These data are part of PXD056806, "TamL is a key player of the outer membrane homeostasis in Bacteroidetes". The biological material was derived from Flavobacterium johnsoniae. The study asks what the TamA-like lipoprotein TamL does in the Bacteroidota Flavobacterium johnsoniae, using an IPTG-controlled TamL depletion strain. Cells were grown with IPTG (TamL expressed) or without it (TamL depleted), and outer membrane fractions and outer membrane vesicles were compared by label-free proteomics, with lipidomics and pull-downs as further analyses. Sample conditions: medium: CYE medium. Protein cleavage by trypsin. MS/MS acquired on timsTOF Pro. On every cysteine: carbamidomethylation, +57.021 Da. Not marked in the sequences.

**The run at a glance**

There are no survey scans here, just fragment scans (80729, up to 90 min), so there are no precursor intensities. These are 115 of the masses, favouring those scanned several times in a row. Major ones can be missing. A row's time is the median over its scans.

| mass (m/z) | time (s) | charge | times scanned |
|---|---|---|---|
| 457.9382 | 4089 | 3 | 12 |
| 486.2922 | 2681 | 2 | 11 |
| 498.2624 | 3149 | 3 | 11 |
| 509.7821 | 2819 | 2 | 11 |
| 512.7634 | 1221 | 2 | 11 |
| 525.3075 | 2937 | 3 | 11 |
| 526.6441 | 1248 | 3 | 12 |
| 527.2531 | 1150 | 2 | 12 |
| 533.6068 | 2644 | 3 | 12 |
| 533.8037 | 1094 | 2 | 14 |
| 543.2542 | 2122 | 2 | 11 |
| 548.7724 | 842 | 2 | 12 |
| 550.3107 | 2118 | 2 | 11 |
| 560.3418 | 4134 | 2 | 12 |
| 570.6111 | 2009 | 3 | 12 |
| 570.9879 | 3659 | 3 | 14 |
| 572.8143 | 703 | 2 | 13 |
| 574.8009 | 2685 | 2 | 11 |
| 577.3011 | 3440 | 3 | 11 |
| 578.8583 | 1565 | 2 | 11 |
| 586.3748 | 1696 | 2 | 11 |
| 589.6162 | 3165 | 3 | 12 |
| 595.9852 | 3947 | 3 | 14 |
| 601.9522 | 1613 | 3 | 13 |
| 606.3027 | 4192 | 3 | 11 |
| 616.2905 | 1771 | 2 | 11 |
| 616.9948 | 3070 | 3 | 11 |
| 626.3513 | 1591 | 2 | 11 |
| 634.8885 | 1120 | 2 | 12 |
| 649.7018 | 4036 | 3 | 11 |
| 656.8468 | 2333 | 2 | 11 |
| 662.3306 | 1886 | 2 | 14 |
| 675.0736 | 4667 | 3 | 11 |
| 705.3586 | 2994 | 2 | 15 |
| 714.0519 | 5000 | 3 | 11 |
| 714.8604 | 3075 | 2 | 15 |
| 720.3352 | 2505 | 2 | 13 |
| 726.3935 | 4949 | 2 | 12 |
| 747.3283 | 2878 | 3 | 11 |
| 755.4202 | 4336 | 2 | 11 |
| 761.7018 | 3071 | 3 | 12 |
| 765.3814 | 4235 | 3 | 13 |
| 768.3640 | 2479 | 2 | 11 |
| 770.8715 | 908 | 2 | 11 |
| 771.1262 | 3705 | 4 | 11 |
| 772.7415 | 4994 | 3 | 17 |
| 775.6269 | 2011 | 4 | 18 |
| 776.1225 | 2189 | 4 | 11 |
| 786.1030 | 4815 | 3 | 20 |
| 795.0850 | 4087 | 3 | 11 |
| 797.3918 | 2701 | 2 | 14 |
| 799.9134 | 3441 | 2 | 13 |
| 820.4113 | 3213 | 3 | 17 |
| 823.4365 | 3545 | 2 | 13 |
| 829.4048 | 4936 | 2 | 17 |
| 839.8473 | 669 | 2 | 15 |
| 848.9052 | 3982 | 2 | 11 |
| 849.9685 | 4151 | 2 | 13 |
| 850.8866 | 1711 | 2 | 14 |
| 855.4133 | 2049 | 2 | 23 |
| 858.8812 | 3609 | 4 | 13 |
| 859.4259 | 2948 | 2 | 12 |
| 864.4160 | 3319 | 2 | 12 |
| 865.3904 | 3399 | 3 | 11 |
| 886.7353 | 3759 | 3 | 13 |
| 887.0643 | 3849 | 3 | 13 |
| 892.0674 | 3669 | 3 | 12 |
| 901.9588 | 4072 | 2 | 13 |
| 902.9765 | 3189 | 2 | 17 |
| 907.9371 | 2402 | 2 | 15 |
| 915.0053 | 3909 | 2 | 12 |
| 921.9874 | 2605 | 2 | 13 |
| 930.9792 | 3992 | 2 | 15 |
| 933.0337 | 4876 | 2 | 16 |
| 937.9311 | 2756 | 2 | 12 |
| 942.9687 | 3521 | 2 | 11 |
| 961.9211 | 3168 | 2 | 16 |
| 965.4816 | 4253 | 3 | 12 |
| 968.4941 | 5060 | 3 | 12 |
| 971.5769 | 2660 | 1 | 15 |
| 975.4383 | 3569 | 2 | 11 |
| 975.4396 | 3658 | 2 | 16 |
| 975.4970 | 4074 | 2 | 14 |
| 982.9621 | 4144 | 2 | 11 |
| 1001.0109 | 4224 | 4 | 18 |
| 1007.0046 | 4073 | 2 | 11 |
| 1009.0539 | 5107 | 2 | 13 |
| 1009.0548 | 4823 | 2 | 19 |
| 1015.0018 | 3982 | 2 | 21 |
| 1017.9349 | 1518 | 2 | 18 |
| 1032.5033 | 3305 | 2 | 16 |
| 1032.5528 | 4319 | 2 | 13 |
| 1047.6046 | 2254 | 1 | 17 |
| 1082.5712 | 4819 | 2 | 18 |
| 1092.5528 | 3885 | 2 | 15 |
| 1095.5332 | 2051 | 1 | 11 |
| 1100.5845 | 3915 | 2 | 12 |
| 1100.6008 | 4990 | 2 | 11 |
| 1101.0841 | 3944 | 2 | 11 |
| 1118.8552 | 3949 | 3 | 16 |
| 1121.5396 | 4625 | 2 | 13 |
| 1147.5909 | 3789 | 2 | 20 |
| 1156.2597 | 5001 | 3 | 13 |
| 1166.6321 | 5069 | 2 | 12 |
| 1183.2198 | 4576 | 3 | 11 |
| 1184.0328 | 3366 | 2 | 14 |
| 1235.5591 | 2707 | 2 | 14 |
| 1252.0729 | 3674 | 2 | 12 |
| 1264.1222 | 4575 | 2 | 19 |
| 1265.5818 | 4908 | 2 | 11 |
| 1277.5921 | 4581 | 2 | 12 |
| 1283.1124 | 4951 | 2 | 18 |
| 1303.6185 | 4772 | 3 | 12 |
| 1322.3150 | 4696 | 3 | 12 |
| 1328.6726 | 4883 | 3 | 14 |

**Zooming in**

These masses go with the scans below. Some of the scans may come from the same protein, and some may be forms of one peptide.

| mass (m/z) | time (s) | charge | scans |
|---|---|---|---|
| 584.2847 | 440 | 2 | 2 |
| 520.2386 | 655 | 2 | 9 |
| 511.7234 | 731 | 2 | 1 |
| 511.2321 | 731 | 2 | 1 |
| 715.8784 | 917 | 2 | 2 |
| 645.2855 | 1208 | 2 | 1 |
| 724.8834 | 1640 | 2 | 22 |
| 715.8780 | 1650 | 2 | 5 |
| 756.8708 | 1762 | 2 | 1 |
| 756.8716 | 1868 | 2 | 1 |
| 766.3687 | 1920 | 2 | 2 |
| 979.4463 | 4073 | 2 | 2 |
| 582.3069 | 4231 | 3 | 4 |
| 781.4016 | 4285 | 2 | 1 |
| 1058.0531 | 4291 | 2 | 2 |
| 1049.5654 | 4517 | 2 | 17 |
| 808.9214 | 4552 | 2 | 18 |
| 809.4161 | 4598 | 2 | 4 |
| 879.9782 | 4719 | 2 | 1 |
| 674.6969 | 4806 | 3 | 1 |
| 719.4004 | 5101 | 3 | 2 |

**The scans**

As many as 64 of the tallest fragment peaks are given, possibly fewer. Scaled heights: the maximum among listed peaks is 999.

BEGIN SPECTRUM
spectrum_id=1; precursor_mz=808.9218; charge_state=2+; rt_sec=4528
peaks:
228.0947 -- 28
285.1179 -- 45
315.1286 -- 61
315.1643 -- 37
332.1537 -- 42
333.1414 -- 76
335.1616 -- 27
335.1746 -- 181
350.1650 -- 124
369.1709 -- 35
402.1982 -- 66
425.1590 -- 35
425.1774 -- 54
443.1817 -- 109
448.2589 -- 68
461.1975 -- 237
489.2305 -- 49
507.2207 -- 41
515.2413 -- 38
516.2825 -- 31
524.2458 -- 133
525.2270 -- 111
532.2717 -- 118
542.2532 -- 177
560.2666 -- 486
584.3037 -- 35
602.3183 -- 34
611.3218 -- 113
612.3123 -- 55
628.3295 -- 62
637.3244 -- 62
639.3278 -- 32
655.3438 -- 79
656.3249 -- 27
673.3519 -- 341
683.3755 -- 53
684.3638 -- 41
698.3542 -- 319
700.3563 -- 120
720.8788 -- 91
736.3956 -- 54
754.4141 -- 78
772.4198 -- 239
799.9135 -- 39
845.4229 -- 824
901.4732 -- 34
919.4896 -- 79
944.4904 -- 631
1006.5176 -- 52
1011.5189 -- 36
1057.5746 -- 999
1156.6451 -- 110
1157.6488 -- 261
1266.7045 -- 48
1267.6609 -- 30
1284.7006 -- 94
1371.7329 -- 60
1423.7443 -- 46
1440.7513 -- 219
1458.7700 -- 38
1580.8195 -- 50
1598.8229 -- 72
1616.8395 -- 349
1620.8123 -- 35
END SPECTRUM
Top candidate: ASSSQVLVFSYIGMK
Certainty: 99%
Other contenders: nothing close
From: SusC-like TonB-dependent receptor (Fjoh_0403, A5FMY7)
Assigned peaks: 228.09 b3-H2O, 315.13 b4-H2O, 315.16 int. SQV, 333.14 b4, 335.17 y3, 402.20 int. SSQV, 448.26 y4, 461.20 b5, 532.27 a6, 542.25 b6-H2O, 560.27 b6, 611.32 y5, 655.34 b7-H2O, 656.32 b7-NH3, 673.35 b7, 698.35 y6, 720.88 y13-H2O^2+, 754.41 b8-H2O, 772.42 b8, 799.91 parent-H2O^2+, 845.42 y7, 901.47 b9-H2O, 919.49 b9, 944.49 y8, 1006.52 b10, 1057.57 y9, 1156.65 y10, 1284.70 y11, 1371.73 y12, 1440.75 y13-H2O, 1458.77 y13, 1616.84 parent

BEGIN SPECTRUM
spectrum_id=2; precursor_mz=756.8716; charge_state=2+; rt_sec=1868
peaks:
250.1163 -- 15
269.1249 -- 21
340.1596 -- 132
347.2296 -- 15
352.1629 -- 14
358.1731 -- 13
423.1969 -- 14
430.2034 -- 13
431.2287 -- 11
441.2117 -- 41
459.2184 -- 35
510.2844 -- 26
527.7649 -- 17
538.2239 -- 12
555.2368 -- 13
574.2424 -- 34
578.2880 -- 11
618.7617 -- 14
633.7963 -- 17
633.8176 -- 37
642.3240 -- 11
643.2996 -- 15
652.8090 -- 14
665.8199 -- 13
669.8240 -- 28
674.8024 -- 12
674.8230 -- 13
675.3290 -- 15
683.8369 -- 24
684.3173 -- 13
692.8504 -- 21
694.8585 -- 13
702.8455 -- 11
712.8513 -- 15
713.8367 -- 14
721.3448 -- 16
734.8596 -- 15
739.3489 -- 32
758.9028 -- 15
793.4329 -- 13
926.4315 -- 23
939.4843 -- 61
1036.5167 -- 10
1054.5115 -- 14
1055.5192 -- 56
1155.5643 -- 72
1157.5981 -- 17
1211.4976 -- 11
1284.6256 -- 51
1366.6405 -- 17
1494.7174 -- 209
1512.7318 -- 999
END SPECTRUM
Top candidate: AGTQTDFD[Dehydrated]GKYSIK
Certainty: 75%
Other contenders: AGTQTD[Dehydrated]FDGKYSIK, 10%
Same sequence; the site is what is uncertain.
From: SusC-like TonB-dependent receptor (Fjoh_0403, A5FMY7)
Assigned peaks, assuming the first: 340.16 b4-H2O, 347.23 y3, 358.17 b4, 441.21 b5-H2O, 459.22 b5, 510.28 y4, 527.76 y9^2+, 574.24 b6, 578.29 y10^2+, 618.76 b12-NH3^2+, 633.80 y11-NH3^2+, 642.32 y11^2+, 674.80 b13-H2O^2+, 683.84 y12-H2O^2+, 684.32 y12-NH3^2+, 692.85 y12^2+, 712.85 y13-NH3^2+, 721.34 y13^2+, 939.48 y8, 1036.52 y9-H2O, 1054.51 y9, 1155.56 y10, 1366.64 b13, 1512.73 parent

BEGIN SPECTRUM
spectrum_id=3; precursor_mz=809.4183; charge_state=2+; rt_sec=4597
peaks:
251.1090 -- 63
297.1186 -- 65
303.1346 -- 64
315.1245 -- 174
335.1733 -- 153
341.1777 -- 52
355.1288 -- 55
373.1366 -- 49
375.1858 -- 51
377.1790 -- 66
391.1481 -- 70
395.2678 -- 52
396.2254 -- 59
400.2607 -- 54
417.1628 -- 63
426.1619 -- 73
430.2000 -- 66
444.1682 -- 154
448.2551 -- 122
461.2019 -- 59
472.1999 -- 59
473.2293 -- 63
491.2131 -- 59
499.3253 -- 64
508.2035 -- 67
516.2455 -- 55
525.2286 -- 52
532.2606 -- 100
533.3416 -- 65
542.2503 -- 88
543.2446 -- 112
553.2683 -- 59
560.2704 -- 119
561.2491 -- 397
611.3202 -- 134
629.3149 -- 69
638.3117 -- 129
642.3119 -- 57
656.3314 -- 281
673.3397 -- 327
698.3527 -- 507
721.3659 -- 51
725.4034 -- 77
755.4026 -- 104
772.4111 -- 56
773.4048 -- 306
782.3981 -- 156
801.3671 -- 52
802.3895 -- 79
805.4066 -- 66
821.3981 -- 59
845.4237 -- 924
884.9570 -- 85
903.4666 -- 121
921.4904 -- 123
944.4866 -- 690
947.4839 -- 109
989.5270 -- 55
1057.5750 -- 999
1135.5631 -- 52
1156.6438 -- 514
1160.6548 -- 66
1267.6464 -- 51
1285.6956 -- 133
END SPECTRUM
Top candidate: ASSSQVLVFSYIGMK picked at isotope +1
Certainty: 85%
Other contenders: ASSSQ[Deamidated]VLVFSYIGMK, 5%
Deamidation and a 13C precursor both add about 1 Da.
From: SusC-like TonB-dependent receptor (Fjoh_0403, A5FMY7)
Assigned peaks, assuming the first: 315.12 b4-H2O, 335.17 y3, 444.17 b5-NH3, 448.26 y4, 461.20 b5, 542.25 b6-H2O, 543.24 b6-NH3, 560.27 b6, 611.32 y5, 656.33 b7-NH3, 673.34 b7, 698.35 y6, 721.37 y13-NH3^2+, 755.40 b8-NH3, 772.41 b8, 773.40 y14^2+, 845.42 y7, 944.49 y8, 1057.58 y9, 1156.64 y10

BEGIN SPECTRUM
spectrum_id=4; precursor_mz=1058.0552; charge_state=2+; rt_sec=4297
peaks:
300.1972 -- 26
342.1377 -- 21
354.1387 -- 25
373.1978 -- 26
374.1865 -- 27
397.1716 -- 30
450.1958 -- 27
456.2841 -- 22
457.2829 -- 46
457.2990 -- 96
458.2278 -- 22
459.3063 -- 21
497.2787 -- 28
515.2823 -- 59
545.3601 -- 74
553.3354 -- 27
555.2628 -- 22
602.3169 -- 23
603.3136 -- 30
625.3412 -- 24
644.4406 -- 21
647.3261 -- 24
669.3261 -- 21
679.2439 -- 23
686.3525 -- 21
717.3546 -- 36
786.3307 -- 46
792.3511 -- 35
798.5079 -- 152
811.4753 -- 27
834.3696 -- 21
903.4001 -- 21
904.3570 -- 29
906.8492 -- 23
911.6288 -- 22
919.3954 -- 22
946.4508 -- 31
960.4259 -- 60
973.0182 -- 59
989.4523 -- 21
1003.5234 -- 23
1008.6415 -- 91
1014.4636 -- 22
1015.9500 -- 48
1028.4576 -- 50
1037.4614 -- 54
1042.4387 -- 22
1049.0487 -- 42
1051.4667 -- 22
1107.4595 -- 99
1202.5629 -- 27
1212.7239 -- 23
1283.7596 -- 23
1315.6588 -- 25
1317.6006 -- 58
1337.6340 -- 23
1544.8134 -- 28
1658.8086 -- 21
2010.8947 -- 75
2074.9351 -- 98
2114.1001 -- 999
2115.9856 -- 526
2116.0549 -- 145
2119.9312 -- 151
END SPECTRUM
Top candidate: AVSGTVSDN[Deamidated]AGM[Oxidation]PLPGVSVLVK
Certainty: 98%
Other contenders: nothing close
From: SusC-like TonB-dependent receptor (Fjoh_0403, A5FMY7)
Assigned peaks: 497.28 b6-H2O, 515.28 b6, 545.36 y5, 553.34 int. PGVSVL, 602.32 b7, 644.44 y6, 717.35 b8, 798.51 y8, 903.40 b10, 960.43 b11, 973.02 y20^2+, 1008.64 y10, 1049.05 parent-H2O^2+, 1107.46 b12, 1212.72 y12, 1283.76 y13, 1317.60 b14

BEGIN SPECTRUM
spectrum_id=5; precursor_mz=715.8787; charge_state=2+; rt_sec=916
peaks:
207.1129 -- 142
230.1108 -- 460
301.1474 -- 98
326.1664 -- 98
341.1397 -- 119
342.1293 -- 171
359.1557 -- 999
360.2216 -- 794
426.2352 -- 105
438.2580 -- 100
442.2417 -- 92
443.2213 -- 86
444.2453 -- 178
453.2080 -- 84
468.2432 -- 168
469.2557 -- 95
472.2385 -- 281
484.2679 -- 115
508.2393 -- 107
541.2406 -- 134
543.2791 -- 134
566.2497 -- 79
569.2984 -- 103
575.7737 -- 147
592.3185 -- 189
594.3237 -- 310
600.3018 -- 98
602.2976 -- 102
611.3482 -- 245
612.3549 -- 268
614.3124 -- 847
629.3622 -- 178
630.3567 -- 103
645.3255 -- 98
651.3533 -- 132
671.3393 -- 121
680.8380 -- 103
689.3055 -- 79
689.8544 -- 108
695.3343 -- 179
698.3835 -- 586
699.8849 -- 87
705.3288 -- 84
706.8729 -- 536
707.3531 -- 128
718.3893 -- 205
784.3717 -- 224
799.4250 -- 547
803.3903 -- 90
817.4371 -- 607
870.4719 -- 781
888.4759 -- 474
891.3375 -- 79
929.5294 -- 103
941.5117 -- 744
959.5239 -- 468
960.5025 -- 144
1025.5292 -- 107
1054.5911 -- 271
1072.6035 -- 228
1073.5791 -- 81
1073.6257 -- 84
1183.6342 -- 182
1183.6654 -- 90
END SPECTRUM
Top candidate: TQEIAATSST[Dehydrated]VNVK
Certainty: 50%
Other contenders: TQEIAATSS[Dehydrated]TVNVK, 35%
Same sequence; the site is what is uncertain.
From: SusC-like TonB-dependent receptor (Fjoh_0403, A5FMY7)
Assigned peaks, assuming the first: 230.11 b2, 341.14 b3-H2O, 342.13 b3-NH3, 359.16 b3, 360.22 y3, 444.25 a4, 472.24 b4, 543.28 b5, 592.32 y12-H2O^2+, 611.35 y6-H2O, 614.31 b6, 629.36 y6, 698.38 y7-H2O, 706.87 parent-H2O^2+, 707.35 parent-NH3^2+, 784.37 b8-H2O, 799.43 y8-H2O, 817.44 y8, 870.47 y9-H2O, 888.48 y9, 941.51 y10-H2O, 959.52 y10, 1054.59 y11-H2O, 1072.60 y11, 1183.63 y12-H2O

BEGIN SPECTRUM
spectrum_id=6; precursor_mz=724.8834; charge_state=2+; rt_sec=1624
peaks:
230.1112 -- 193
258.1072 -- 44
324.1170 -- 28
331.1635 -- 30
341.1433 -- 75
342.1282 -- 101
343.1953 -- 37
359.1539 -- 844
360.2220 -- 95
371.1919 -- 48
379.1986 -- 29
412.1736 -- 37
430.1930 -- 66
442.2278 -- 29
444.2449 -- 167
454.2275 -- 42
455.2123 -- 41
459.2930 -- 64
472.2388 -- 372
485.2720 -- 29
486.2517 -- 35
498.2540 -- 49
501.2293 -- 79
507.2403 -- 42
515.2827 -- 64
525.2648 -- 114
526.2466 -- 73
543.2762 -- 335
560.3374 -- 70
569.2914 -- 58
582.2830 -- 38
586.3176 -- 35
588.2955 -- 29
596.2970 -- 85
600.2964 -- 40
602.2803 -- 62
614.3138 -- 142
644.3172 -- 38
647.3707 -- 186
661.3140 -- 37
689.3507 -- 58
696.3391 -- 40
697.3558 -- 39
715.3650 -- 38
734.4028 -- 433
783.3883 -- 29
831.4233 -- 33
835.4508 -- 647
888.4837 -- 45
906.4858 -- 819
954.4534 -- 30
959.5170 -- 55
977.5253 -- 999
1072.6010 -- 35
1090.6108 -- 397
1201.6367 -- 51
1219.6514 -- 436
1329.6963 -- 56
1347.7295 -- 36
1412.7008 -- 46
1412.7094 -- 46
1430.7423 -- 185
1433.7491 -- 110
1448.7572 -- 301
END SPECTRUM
Top candidate: TQEIAATSSTVNVK
Certainty: 99%
Other contenders: nothing close
From: SusC-like TonB-dependent receptor (Fjoh_0403, A5FMY7)
Assigned peaks: 230.11 b2, 258.11 int. QE, 331.16 a3, 341.14 b3-H2O, 342.13 b3-NH3, 343.20 y3-NH3, 359.15 b3, 360.22 y3, 371.19 int. QEI, 442.23 int. QEIA, 444.24 a4, 454.23 b4-H2O, 455.21 b4-NH3, 459.29 y4, 472.24 b4, 515.28 a5, 525.26 b5-H2O, 526.25 b5-NH3, 543.28 b5, 560.34 y5, 586.32 a6, 596.30 b6-H2O, 614.31 b6, 647.37 y6, 697.36 b7-H2O, 715.37 b7, 734.40 y7, 835.45 y8, 888.48 y9-H2O, 906.49 y9, 959.52 y10-H2O, 977.53 y10, 1072.60 y11-H2O, 1090.61 y11, 1201.64 y12-H2O, 1219.65 y12, 1329.70 y13-H2O, 1448.76 parent

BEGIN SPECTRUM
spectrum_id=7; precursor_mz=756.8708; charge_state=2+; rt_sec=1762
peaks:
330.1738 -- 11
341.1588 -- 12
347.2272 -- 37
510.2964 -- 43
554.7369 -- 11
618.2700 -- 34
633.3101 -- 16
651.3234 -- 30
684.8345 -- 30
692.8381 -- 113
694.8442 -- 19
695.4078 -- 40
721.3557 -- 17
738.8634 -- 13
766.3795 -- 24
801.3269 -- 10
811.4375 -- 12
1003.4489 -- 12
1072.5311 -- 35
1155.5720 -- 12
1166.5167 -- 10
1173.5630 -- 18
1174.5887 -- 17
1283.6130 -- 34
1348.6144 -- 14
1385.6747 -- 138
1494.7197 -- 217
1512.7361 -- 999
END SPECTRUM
Top candidate: no confident match

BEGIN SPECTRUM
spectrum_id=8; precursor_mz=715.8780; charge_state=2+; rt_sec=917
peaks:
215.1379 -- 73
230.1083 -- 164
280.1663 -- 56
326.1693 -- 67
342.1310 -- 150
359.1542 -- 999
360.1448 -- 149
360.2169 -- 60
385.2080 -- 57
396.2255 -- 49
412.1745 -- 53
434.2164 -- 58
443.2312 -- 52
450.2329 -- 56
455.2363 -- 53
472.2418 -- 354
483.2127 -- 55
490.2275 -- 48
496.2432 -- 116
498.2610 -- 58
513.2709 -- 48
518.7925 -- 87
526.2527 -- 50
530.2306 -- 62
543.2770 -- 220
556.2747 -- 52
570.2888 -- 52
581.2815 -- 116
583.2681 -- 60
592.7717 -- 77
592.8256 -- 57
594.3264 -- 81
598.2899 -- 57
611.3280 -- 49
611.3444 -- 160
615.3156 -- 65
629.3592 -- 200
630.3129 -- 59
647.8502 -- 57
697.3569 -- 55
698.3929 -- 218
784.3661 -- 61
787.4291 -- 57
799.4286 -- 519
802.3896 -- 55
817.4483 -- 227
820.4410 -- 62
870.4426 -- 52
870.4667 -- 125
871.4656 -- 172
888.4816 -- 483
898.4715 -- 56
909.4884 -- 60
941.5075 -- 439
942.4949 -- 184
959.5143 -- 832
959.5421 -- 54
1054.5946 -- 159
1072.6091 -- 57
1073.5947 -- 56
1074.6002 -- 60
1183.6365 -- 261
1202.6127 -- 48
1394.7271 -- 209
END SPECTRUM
Top candidate: TQEIAATSST[Dehydrated]VNVK
Certainty: 20%
Other contenders: TQEIAATSS[Dehydrated]TVNVK, 15%
Same sequence; the site is what is uncertain.
From: SusC-like TonB-dependent receptor (Fjoh_0403, A5FMY7), if the peptide is right
Assigned peaks, assuming the first: 342.13 b3-NH3, 359.15 b3, 385.21 int. EIAA, 396.23 int. T[Dehydrated]VNV, 472.24 b4, 526.25 b5-NH3, 543.28 b5, 611.34 y6-H2O, 629.36 y6, 697.36 b7-H2O, 698.39 y7-H2O, 799.43 y8-H2O, 802.39 b8, 817.45 y8, 870.47 y9-H2O, 871.47 y9-NH3, 888.48 y9, 941.51 y10-H2O, 942.49 y10-NH3, 959.51 y10, 1054.59 y11-H2O, 1072.61 y11, 1183.64 y12-H2O

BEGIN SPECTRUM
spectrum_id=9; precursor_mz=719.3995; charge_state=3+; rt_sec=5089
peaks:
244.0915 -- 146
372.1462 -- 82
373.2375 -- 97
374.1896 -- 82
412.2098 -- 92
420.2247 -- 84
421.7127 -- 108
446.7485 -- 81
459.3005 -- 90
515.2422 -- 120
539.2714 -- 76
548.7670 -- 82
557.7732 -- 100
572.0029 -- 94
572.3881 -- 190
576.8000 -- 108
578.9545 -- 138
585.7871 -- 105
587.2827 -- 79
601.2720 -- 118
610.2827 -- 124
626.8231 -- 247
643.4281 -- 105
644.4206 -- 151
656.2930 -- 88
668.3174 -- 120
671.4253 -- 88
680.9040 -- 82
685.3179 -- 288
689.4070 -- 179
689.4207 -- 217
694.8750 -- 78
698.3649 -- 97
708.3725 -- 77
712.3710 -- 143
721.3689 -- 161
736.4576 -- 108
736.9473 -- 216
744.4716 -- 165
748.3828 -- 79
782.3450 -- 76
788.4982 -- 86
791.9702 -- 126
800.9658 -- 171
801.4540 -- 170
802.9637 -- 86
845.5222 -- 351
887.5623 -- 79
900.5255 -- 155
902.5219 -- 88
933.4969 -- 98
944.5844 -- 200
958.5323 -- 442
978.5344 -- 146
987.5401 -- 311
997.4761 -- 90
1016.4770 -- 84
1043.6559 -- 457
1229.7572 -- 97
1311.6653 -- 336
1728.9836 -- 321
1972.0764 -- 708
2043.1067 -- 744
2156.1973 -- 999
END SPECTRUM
Top candidate: LAGDAQELESVVVTTALGVKR
Certainty: 99%
Other contenders: nothing close
From: SusC-like TonB-dependent receptor (Fjoh_0403, A5FMY7)
Assigned peaks: 244.09 int. AGD, 459.30 y4, 572.39 y5, 643.43 y6, 685.32 b7, 736.46 y14^2+, 744.47 y7, 791.97 y15-H2O^2+, 800.97 y15^2+, 845.52 y8, 900.53 y17^2+, 944.58 y9, 1043.66 y10, 1229.76 y12, 1311.67 b13, 1728.98 y16, 1972.08 y19, 2043.11 y20, 2156.20 parent

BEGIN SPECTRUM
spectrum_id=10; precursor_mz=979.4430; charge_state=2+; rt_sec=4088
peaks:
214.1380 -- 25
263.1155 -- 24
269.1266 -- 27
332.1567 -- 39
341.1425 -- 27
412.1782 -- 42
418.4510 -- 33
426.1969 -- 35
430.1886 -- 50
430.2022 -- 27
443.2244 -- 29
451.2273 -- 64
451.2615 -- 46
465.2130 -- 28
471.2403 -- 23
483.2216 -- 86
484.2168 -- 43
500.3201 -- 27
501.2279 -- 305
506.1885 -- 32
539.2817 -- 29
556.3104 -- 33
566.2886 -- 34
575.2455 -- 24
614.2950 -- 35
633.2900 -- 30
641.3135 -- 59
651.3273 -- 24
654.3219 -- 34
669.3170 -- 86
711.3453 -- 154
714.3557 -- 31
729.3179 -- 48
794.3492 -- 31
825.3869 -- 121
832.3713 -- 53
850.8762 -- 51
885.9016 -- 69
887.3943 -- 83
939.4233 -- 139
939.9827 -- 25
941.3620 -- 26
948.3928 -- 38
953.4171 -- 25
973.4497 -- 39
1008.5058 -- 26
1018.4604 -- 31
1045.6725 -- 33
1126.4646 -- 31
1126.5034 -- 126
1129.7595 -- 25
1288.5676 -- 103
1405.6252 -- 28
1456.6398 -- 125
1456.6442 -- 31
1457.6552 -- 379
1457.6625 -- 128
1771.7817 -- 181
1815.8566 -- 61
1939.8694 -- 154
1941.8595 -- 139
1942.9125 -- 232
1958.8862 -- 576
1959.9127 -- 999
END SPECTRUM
Top candidate: IEDGSPAYWNNPYFER
Certainty: 85%
Other contenders: nothing close
From: a variant or close relative of SusC-like TonB-dependent receptor (Fjoh_0403, A5FMY7)
Assigned peaks: 451.23 y3, 614.30 y4, 711.35 y5, 825.39 y6, 939.42 y7, 1288.57 y9, 1456.64 y11

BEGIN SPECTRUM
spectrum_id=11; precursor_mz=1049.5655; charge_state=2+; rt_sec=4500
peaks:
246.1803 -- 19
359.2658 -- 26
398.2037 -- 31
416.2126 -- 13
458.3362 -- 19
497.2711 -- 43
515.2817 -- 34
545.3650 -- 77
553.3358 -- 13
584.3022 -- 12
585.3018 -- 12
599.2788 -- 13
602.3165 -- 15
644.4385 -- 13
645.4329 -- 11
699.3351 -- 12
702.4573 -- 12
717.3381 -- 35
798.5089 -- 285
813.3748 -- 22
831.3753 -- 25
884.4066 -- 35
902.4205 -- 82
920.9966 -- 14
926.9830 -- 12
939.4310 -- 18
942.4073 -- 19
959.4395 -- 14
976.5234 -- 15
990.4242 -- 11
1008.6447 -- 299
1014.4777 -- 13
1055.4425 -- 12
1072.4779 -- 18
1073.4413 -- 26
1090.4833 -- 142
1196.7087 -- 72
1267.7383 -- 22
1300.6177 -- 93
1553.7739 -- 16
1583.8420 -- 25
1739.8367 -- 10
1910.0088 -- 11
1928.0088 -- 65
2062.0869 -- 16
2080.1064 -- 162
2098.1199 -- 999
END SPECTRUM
Relative to scan 4, this peptide measures about 16.98 Da lighter. Shared peaks include that scan's b6, b7, b8, y5, y6, y8 and y10. Shifted by that mass: scan 4's b12 to 1090.48, b14 to 1300.62.
Top candidate: AVSGTVSDNAGMPLPGVSVLVK
Certainty: 99%
Other contenders: nothing close
From: SusC-like TonB-dependent receptor (Fjoh_0403, A5FMY7)
Assigned peaks: 246.18 y2, 359.27 y3, 398.20 b5-H2O, 416.21 b5, 458.34 y4, 497.27 b6-H2O, 515.28 b6, 545.37 y5, 553.34 int. PGVSVL, 584.30 b7-H2O, 602.32 b7, 644.44 y6, 699.34 b8-H2O, 717.34 b8, 798.51 y8, 813.37 b9-H2O, 831.38 b9, 884.41 b10-H2O, 902.42 b10, 921.00 y19^2+, 942.41 b11-NH3, 959.44 b11, 1008.64 y10, 1072.48 b12-H2O, 1073.44 b12-NH3, 1090.48 b12, 1196.71 y12, 1267.74 y13, 1300.62 b14, 1553.77 b17, 1583.84 y16, 1739.84 b19, 1910.01 y20-H2O, 1928.01 y20, 2098.12 parent

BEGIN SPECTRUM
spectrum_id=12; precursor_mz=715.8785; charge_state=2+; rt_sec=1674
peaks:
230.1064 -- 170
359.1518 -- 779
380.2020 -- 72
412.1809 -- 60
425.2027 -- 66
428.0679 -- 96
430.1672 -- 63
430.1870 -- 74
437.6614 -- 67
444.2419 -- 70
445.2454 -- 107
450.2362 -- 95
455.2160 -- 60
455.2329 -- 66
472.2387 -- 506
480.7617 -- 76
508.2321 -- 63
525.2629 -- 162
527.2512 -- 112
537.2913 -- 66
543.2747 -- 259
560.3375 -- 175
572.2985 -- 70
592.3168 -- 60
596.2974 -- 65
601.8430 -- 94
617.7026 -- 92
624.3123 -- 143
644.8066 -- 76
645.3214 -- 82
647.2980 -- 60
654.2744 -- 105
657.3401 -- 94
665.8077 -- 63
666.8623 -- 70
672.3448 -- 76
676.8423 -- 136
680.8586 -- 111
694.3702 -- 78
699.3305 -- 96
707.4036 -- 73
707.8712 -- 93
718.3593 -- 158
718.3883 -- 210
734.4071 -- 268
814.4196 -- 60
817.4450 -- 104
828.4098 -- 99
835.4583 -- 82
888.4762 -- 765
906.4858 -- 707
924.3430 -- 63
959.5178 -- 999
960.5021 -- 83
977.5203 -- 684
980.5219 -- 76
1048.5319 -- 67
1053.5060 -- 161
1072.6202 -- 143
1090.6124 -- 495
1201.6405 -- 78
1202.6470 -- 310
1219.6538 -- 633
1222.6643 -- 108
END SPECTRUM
Top candidate: no reliable match

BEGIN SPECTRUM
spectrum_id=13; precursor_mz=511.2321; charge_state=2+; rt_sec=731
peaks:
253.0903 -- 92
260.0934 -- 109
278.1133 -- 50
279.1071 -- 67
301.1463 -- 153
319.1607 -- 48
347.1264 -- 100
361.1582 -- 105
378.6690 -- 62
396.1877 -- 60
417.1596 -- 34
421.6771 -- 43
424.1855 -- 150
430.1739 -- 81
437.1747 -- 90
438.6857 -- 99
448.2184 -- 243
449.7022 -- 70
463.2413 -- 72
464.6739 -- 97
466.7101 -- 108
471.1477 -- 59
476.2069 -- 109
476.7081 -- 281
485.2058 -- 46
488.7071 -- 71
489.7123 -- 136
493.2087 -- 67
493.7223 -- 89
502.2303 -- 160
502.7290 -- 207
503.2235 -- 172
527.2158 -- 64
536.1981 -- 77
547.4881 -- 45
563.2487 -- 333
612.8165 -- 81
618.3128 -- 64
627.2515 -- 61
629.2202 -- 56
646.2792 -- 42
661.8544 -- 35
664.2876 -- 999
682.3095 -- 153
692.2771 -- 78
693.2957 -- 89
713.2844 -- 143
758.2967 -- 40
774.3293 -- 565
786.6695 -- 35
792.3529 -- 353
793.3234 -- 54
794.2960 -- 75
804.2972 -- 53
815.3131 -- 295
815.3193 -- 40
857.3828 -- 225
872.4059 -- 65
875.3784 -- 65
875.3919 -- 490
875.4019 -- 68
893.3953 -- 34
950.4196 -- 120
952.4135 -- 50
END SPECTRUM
Top candidate: none found

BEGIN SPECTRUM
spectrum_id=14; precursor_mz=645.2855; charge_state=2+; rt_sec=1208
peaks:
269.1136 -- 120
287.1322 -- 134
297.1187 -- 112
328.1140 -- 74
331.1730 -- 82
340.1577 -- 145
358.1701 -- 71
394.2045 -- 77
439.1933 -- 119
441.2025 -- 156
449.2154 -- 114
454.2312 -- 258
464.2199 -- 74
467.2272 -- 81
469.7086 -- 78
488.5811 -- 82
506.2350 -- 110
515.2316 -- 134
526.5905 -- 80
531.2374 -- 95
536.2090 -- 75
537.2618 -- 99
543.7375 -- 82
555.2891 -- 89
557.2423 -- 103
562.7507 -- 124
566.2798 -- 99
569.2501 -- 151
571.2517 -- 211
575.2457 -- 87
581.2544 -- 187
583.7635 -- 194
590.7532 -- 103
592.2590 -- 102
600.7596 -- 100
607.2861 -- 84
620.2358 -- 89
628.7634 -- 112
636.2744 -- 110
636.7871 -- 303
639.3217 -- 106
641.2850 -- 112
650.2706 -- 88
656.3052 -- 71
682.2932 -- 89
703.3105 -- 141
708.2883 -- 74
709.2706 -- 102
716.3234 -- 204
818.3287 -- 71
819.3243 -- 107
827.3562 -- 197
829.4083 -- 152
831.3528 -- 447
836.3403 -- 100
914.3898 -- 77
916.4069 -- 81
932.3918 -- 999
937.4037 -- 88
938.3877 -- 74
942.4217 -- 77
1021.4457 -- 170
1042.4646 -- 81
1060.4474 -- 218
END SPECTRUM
Top candidate: AGTQTDFDGKYS
Certainty: 99%
Other contenders: nothing close
From: SusC-like TonB-dependent receptor (Fjoh_0403, A5FMY7)
Assigned peaks: 269.11 y2, 287.13 int. GTQ, 340.16 b4-H2O, 358.17 b4, 441.20 b5-H2O, 454.23 y4, 569.25 y5, 581.25 y10^2+, 583.76 b11-H2O^2+, 600.76 y11-H2O^2+, 636.27 parent-H2O^2+, 703.31 b7-H2O, 716.32 y6, 818.33 b8-H2O, 819.32 b8-NH3, 831.35 y7, 836.34 b8, 914.39 y8-H2O, 932.39 y8, 1021.45 b10, 1042.46 y9-H2O, 1060.45 y9

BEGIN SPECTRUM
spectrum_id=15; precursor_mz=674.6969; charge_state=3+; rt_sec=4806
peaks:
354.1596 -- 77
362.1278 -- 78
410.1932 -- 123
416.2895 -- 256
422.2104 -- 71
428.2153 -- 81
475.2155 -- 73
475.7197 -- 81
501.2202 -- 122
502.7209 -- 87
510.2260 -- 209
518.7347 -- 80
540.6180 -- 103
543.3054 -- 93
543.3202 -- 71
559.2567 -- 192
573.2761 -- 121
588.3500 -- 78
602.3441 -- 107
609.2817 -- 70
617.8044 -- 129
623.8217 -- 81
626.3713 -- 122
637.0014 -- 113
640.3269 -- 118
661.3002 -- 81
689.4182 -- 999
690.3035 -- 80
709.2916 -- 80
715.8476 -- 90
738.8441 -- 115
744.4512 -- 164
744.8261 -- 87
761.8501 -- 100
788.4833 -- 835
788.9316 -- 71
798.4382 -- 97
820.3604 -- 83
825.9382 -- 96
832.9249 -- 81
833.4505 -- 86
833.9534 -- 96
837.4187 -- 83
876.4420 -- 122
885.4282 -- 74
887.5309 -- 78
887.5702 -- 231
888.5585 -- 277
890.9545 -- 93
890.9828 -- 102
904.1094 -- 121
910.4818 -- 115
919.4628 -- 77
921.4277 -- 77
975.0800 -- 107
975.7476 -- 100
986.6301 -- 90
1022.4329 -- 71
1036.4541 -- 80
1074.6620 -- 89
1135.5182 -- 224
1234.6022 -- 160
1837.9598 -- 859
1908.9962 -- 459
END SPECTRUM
Top candidate: LAGDAQELESVVVTTALGVK with a sodium ion in place of a proton (+21.982 Da) (unlocalised)
Certainty: 90%
Other contenders: nothing close
From: SusC-like TonB-dependent receptor (Fjoh_0403, A5FMY7)
Assigned peaks: 416.29 y4, 428.22 b5, 637.00 y19^3+, 689.42 y7, 788.48 y8, 788.93 y15-H2O^2+, 833.45 y16^2+, 833.95 y16^2+ M+1, 887.57 y9, 890.98 y17^2+, 910.48 y18-H2O^2+, 919.46 y18^2+, 986.63 y10, 1036.45 b10, 1135.52 b11, 1234.60 b12, 1837.96 y18, 1909.00 y19

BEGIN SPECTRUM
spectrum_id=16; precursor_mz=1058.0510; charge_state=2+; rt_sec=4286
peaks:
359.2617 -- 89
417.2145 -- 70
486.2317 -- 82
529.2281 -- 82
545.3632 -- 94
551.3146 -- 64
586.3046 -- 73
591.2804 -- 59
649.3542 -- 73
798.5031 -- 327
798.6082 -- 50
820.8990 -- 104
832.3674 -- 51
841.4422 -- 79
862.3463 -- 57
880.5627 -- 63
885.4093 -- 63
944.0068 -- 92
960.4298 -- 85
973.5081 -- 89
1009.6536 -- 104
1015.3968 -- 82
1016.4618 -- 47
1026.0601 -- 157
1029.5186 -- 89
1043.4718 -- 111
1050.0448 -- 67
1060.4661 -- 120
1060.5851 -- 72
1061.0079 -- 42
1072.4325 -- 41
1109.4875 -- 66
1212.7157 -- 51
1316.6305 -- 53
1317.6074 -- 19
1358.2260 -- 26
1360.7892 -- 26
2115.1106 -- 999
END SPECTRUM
Same precursor as scan 4 and at about the same time. Recurring here: scan 4's b11, b14, y5, y8 and y12.
Top candidate: AVSGTVSDN[Deamidated]AGM[Oxidation]PLPGVSVLVK
Certainty: 75%
Other contenders: nothing close
From: SusC-like TonB-dependent receptor (Fjoh_0403, A5FMY7), if the peptide is right
Assigned peaks: 359.26 y3, 545.36 y5, 551.31 int. PLPGVS, 798.50 y8, 832.37 b9, 841.44 y17-H2O^2+, 885.41 b10-H2O, 960.43 b11, 1026.06 parent-CH4SO^2+, 1212.72 y12, 1317.61 b14, 2115.11 parent

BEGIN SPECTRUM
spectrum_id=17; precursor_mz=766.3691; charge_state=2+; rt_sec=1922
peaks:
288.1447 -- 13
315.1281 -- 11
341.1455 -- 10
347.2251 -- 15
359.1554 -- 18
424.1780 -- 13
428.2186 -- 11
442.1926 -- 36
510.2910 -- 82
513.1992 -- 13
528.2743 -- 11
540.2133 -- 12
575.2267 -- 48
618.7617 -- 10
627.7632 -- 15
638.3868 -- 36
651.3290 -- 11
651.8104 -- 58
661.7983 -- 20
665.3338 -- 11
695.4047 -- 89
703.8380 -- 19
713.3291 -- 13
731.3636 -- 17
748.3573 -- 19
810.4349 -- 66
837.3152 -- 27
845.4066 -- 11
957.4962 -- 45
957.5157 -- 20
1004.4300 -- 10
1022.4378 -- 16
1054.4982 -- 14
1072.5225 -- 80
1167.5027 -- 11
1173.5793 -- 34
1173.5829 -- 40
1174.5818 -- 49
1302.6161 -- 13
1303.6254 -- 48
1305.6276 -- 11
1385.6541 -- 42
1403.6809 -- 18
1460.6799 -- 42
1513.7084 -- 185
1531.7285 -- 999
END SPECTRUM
Top candidate: AGTQ[Deamidated]TDFDGKYSIK
Certainty: 99%
Other contenders: nothing close
From: SusC-like TonB-dependent receptor (Fjoh_0403, A5FMY7)
Assigned peaks: 341.15 b4-H2O, 347.23 y3, 359.16 b4, 442.19 b5-H2O, 510.29 y4, 575.23 b6, 627.76 b12-H2O^2+, 638.39 y5, 651.81 y11^2+, 695.40 y6, 810.43 y7, 837.32 b8, 957.50 y8, 1004.43 b10-H2O, 1022.44 b10, 1054.50 y9-H2O, 1072.52 y9, 1167.50 b11-H2O, 1173.58 y10, 1174.58 y10 M+1, 1302.62 y11, 1385.65 y12-H2O, 1403.68 y12, 1460.68 y13, 1531.73 parent

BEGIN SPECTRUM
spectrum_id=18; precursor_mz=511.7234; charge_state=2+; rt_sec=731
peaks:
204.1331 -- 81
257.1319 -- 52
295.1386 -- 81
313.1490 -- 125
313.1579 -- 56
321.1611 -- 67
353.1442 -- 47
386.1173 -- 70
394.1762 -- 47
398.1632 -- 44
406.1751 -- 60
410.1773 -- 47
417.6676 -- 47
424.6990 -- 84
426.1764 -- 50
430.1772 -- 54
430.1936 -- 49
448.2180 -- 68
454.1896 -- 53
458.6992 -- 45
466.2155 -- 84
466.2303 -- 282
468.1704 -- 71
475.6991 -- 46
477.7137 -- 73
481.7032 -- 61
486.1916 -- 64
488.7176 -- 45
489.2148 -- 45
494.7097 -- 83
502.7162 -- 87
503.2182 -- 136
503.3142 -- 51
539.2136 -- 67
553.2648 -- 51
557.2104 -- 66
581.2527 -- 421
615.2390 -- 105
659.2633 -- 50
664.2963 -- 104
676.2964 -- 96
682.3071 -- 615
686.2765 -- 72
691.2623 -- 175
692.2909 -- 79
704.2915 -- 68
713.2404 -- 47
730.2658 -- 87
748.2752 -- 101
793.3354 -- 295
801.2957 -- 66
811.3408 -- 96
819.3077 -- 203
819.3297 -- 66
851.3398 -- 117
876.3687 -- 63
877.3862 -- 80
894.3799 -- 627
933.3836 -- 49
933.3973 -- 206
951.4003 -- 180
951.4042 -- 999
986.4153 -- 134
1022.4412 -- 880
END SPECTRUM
Against scan 17, this peptide measures about 509.29 Da lighter. Moved by the same mass: that scan's y11 to 793.34 (y7 here), y12 to 894.38 (y8 here), y13 to 951.40 (y9 here).
Top candidate: AGTQ[Ammonia-loss]TDFDGK
Certainty: 75%
Other contenders: nothing close
From: SusC-like TonB-dependent receptor (Fjoh_0403, A5FMY7), if the peptide is right
Assigned peaks: 204.13 y2, 448.22 y4-H2O, 466.23 y4, 502.72 parent-H2O^2+, 503.22 parent-NH3^2+, 539.21 b6-H2O, 557.21 b6, 581.25 y5, 664.30 y6-H2O, 676.30 a7, 682.31 y6, 686.28 b7-H2O, 704.29 b7, 793.34 y7, 801.30 b8-H2O, 819.31 b8, 876.37 y8-H2O, 894.38 y8, 933.40 y9-H2O, 951.40 y9, 1022.44 parent

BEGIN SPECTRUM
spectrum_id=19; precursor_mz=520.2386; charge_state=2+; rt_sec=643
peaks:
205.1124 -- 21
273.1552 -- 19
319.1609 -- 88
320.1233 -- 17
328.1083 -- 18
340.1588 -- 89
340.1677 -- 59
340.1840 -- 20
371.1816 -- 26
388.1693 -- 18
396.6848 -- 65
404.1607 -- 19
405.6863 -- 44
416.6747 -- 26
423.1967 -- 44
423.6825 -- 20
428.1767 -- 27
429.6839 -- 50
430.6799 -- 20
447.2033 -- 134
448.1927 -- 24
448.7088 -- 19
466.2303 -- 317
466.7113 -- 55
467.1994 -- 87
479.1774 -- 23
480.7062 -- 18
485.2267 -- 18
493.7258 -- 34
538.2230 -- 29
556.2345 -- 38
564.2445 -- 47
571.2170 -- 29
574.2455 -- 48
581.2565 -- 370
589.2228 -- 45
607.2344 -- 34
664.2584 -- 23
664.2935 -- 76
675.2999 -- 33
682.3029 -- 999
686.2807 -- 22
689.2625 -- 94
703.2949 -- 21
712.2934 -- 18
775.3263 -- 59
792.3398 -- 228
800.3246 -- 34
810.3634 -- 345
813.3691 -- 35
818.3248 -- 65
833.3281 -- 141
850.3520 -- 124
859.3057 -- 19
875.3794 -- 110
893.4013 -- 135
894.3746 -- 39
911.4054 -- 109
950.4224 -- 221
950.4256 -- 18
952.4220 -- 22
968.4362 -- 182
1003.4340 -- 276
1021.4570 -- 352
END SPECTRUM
Against scan 14, the neutral mass is about 250.09 Da lighter. Shifted by that mass: scan 14's y5 to 319.16 (y3 here), y6 to 466.23 (y4 here), y7 to 581.26 (y5 here), y8 to 682.30 (y6 here), y9 to 810.36 (y7 here).
Top candidate: AGTQTDFDGK
Certainty: 99%
Other contenders: nothing close
From: SusC-like TonB-dependent receptor (Fjoh_0403, A5FMY7)
Assigned peaks: 319.16 y3, 320.12 int. FDG, 340.16 b4-H2O, 396.68 y7-H2O^2+, 405.69 y7^2+, 447.20 y8-H2O^2+, 466.23 y4, 479.18 int. TDFD, 556.23 b6-H2O, 574.25 b6, 581.26 y5, 664.29 y6-H2O, 682.30 y6, 810.36 y7, 818.32 b8-H2O, 893.40 y8-H2O, 894.37 y8-NH3, 911.41 y8, 950.42 y9-H2O, 968.44 y9

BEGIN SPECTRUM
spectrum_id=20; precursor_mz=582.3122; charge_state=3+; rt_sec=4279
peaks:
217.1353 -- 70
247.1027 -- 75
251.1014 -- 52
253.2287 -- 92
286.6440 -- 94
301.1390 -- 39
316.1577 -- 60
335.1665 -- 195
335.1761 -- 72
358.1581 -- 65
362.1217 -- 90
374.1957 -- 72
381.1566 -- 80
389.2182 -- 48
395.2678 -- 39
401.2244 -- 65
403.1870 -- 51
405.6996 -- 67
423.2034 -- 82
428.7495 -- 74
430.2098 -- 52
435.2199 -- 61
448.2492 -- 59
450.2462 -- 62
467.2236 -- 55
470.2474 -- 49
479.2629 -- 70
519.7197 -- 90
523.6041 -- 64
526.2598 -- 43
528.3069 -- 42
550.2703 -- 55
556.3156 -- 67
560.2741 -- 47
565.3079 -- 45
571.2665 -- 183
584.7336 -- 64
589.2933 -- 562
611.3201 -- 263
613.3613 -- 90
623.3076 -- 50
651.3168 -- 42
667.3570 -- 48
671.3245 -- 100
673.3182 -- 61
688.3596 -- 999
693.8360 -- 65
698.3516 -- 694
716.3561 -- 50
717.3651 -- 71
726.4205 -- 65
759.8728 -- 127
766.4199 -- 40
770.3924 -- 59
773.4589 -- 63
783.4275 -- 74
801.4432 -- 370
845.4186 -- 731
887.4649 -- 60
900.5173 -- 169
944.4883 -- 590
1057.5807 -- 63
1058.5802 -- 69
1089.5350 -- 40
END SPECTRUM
Against scan 1, the neutral mass is about 128.09 Da heavier. Recurring here: that scan's y3, y5, y6, y7, y8 and y9. Shifted by that mass: that scan's b5 to 589.29 (b6 here), b6 to 688.36 (b7 here), b7 to 801.44 (b8 here), b8 to 900.52 (b9 here).
Top candidate: KASSSQVLVFSYIGMK
Certainty: 90%
Other contenders: nothing close
From: SusC-like TonB-dependent receptor (Fjoh_0403, A5FMY7)
Assigned peaks: 251.10 int. SY, 335.18 y3, 401.22 b8^2+, 589.29 b6, 611.32 y5, 688.36 b7, 698.35 y6, 783.43 b8-H2O, 801.44 b8, 845.42 y7, 900.52 b9, 944.49 y8, 1057.58 y9, 1058.58 y9 M+1

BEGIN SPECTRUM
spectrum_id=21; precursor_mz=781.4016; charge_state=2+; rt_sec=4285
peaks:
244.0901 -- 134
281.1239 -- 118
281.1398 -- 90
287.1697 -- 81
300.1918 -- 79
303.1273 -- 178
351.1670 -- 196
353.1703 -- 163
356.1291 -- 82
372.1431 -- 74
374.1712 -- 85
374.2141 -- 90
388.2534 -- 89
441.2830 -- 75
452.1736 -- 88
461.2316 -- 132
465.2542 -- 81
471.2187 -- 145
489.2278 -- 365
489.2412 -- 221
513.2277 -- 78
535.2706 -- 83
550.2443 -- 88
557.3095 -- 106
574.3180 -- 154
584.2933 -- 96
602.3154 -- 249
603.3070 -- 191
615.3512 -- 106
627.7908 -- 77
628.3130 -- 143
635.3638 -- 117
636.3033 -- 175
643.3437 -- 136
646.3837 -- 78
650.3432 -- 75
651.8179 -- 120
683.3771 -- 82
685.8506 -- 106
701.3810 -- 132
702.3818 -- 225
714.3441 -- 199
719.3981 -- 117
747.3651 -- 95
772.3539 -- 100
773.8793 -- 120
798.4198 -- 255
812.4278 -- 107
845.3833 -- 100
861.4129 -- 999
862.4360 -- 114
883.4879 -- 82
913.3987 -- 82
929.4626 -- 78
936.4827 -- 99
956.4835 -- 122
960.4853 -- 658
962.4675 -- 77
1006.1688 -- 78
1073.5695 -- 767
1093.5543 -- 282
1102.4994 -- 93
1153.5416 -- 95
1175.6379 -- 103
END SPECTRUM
Top candidate: SSSQVLVFSYIGM[Oxidation]K
Certainty: 90%
Other contenders: nothing close
From: SusC-like TonB-dependent receptor (Fjoh_0403, A5FMY7)
Assigned peaks: 244.09 b3-H2O, 287.17 y3-CH4SO, 303.13 int. SSQ, 351.17 y3, 461.23 a5, 471.22 b5-H2O, 489.23 b5, 574.32 a6, 584.29 b6-H2O, 602.32 b6, 683.38 b7-H2O, 685.85 y12-NH3^2+, 701.38 b7, 714.34 y6, 861.41 y7, 960.49 y8, 1073.57 y9

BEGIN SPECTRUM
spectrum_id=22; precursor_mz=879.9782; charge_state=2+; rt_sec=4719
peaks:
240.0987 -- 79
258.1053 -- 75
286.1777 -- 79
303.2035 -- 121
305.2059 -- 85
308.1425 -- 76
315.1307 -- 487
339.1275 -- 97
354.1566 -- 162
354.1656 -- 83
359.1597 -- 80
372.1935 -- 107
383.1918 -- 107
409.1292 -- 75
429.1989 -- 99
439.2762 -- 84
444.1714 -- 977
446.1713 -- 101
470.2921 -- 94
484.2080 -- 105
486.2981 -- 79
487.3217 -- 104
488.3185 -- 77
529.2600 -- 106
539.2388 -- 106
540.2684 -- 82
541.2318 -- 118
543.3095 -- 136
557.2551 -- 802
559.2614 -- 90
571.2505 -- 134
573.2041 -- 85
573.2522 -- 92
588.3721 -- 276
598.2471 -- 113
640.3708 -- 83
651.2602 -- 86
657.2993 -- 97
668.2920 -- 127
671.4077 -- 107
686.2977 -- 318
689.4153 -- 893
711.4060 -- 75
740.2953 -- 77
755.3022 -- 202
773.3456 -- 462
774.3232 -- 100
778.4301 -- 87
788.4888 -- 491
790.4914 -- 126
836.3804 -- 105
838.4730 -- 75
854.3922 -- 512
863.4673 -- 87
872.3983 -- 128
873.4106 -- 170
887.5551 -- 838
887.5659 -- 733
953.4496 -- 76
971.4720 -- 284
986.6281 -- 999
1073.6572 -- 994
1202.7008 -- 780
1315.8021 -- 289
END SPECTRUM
Relative to scan 15, the neutral mass is about 263.13 Da lighter. The peaks in common include that scan's y7, y8, y9 and y10. Shifted by that mass: that scan's b11 to 872.40 (b8 here), b12 to 971.47 (b9 here).
Top candidate: DAQELESVVVTTALGVK
Certainty: 99%
Other contenders: nothing close
From: SusC-like TonB-dependent receptor (Fjoh_0403, A5FMY7)
Assigned peaks: 286.18 y3-NH3, 303.20 y3, 315.13 b3, 444.17 b4, 470.29 y5-NH3, 487.32 y5, 529.26 a5, 539.24 b5-H2O, 557.26 b5, 588.37 y6, 668.29 b6-H2O, 671.41 y7-H2O, 686.30 b6, 689.42 y7, 773.35 b7, 778.43 y15-NH3^2+, 788.49 y8, 854.39 b8-H2O, 872.40 b8, 887.56 y9, 953.45 b9-H2O, 971.47 b9, 986.63 y10, 1073.66 y11, 1202.70 y12, 1315.80 y13

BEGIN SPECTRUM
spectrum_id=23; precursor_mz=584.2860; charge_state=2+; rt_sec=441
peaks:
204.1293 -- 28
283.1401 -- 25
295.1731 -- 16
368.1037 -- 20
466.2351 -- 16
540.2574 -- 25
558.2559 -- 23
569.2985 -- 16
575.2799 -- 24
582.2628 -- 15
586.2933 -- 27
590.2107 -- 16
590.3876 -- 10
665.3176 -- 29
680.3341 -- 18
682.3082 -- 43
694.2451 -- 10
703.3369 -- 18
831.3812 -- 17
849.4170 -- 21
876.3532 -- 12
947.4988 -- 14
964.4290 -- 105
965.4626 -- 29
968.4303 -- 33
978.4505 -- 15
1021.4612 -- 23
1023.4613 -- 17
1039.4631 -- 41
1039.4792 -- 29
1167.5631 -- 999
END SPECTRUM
Relative to scan 19, this peptide measures about 128.09 Da heavier. Recurring here: that scan's y4, y6 and y9.
Top candidate: KAGTQTDFDGK
Certainty: 99%
Other contenders: nothing close
From: SusC-like TonB-dependent receptor (Fjoh_0403, A5FMY7)
Assigned peaks: 466.24 y4, 569.30 b6-H2O, 575.28 parent-H2O^2+, 682.31 y6, 849.42 b8, 964.43 b9, 968.43 y9, 1021.46 b10, 1039.46 y10, 1167.56 parent

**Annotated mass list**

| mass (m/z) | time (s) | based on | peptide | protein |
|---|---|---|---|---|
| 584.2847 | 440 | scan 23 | KAGTQTDFDGK | SusC-like TonB-dependent receptor (A5FMY7) |
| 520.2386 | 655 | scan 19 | AGTQTDFDGK | SusC-like TonB-dependent receptor (A5FMY7) |
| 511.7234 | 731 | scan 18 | AGTQ[Ammonia-loss]TDFDGK (uncertain) | SusC-like TonB-dependent receptor (A5FMY7), if the peptide is right |
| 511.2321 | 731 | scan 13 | unassigned | - |
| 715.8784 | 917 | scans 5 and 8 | TQEIAATSST[Dehydrated]VNVK (site uncertain) | SusC-like TonB-dependent receptor (A5FMY7) |
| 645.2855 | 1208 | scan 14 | AGTQTDFDGKYS | SusC-like TonB-dependent receptor (A5FMY7) |
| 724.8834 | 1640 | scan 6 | TQEIAATSSTVNVK | SusC-like TonB-dependent receptor (A5FMY7) |
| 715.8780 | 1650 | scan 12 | unassigned | - |
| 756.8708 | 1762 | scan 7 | unassigned | - |
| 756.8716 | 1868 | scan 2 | AGTQTDFD[Dehydrated]GKYSIK (site uncertain) | SusC-like TonB-dependent receptor (A5FMY7) |
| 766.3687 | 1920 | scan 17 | AGTQ[Deamidated]TDFDGKYSIK | SusC-like TonB-dependent receptor (A5FMY7) |
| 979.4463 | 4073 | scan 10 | IEDGSPAYWNNPYFER | a variant or close relative of SusC-like TonB-dependent receptor (A5FMY7) |
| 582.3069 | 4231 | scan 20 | KASSSQVLVFSYIGMK | SusC-like TonB-dependent receptor (A5FMY7) |
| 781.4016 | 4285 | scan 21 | SSSQVLVFSYIGM[Oxidation]K | SusC-like TonB-dependent receptor (A5FMY7) |
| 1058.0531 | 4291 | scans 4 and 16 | AVSGTVSDN[Deamidated]AGM[Oxidation]PLPGVSVLVK | SusC-like TonB-dependent receptor (A5FMY7) |
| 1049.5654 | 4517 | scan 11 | AVSGTVSDNAGMPLPGVSVLVK | SusC-like TonB-dependent receptor (A5FMY7) |
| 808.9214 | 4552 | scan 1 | ASSSQVLVFSYIGMK | SusC-like TonB-dependent receptor (A5FMY7) |
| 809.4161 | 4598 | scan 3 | ASSSQVLVFSYIGMK picked at isotope +1 | SusC-like TonB-dependent receptor (A5FMY7) |
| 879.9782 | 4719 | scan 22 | DAQELESVVVTTALGVK | SusC-like TonB-dependent receptor (A5FMY7) |
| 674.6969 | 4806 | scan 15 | LAGDAQELESVVVTTALGVK with a sodium ion in place of a proton (+21.982 Da) (unlocalised) | SusC-like TonB-dependent receptor (A5FMY7) |
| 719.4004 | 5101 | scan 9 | LAGDAQELESVVVTTALGVKR | SusC-like TonB-dependent receptor (A5FMY7) |

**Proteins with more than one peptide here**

- Scans 1, 2, 3, 4, 5, 6, 9, 10, 11, 14, 15, 17, 19, 20, 21, 22 and 23: 13 peptides of SusC-like TonB-dependent receptor (Fjoh_0403, A5FMY7) or of its close relatives. Scans 8, 16 and 18 may belong here too.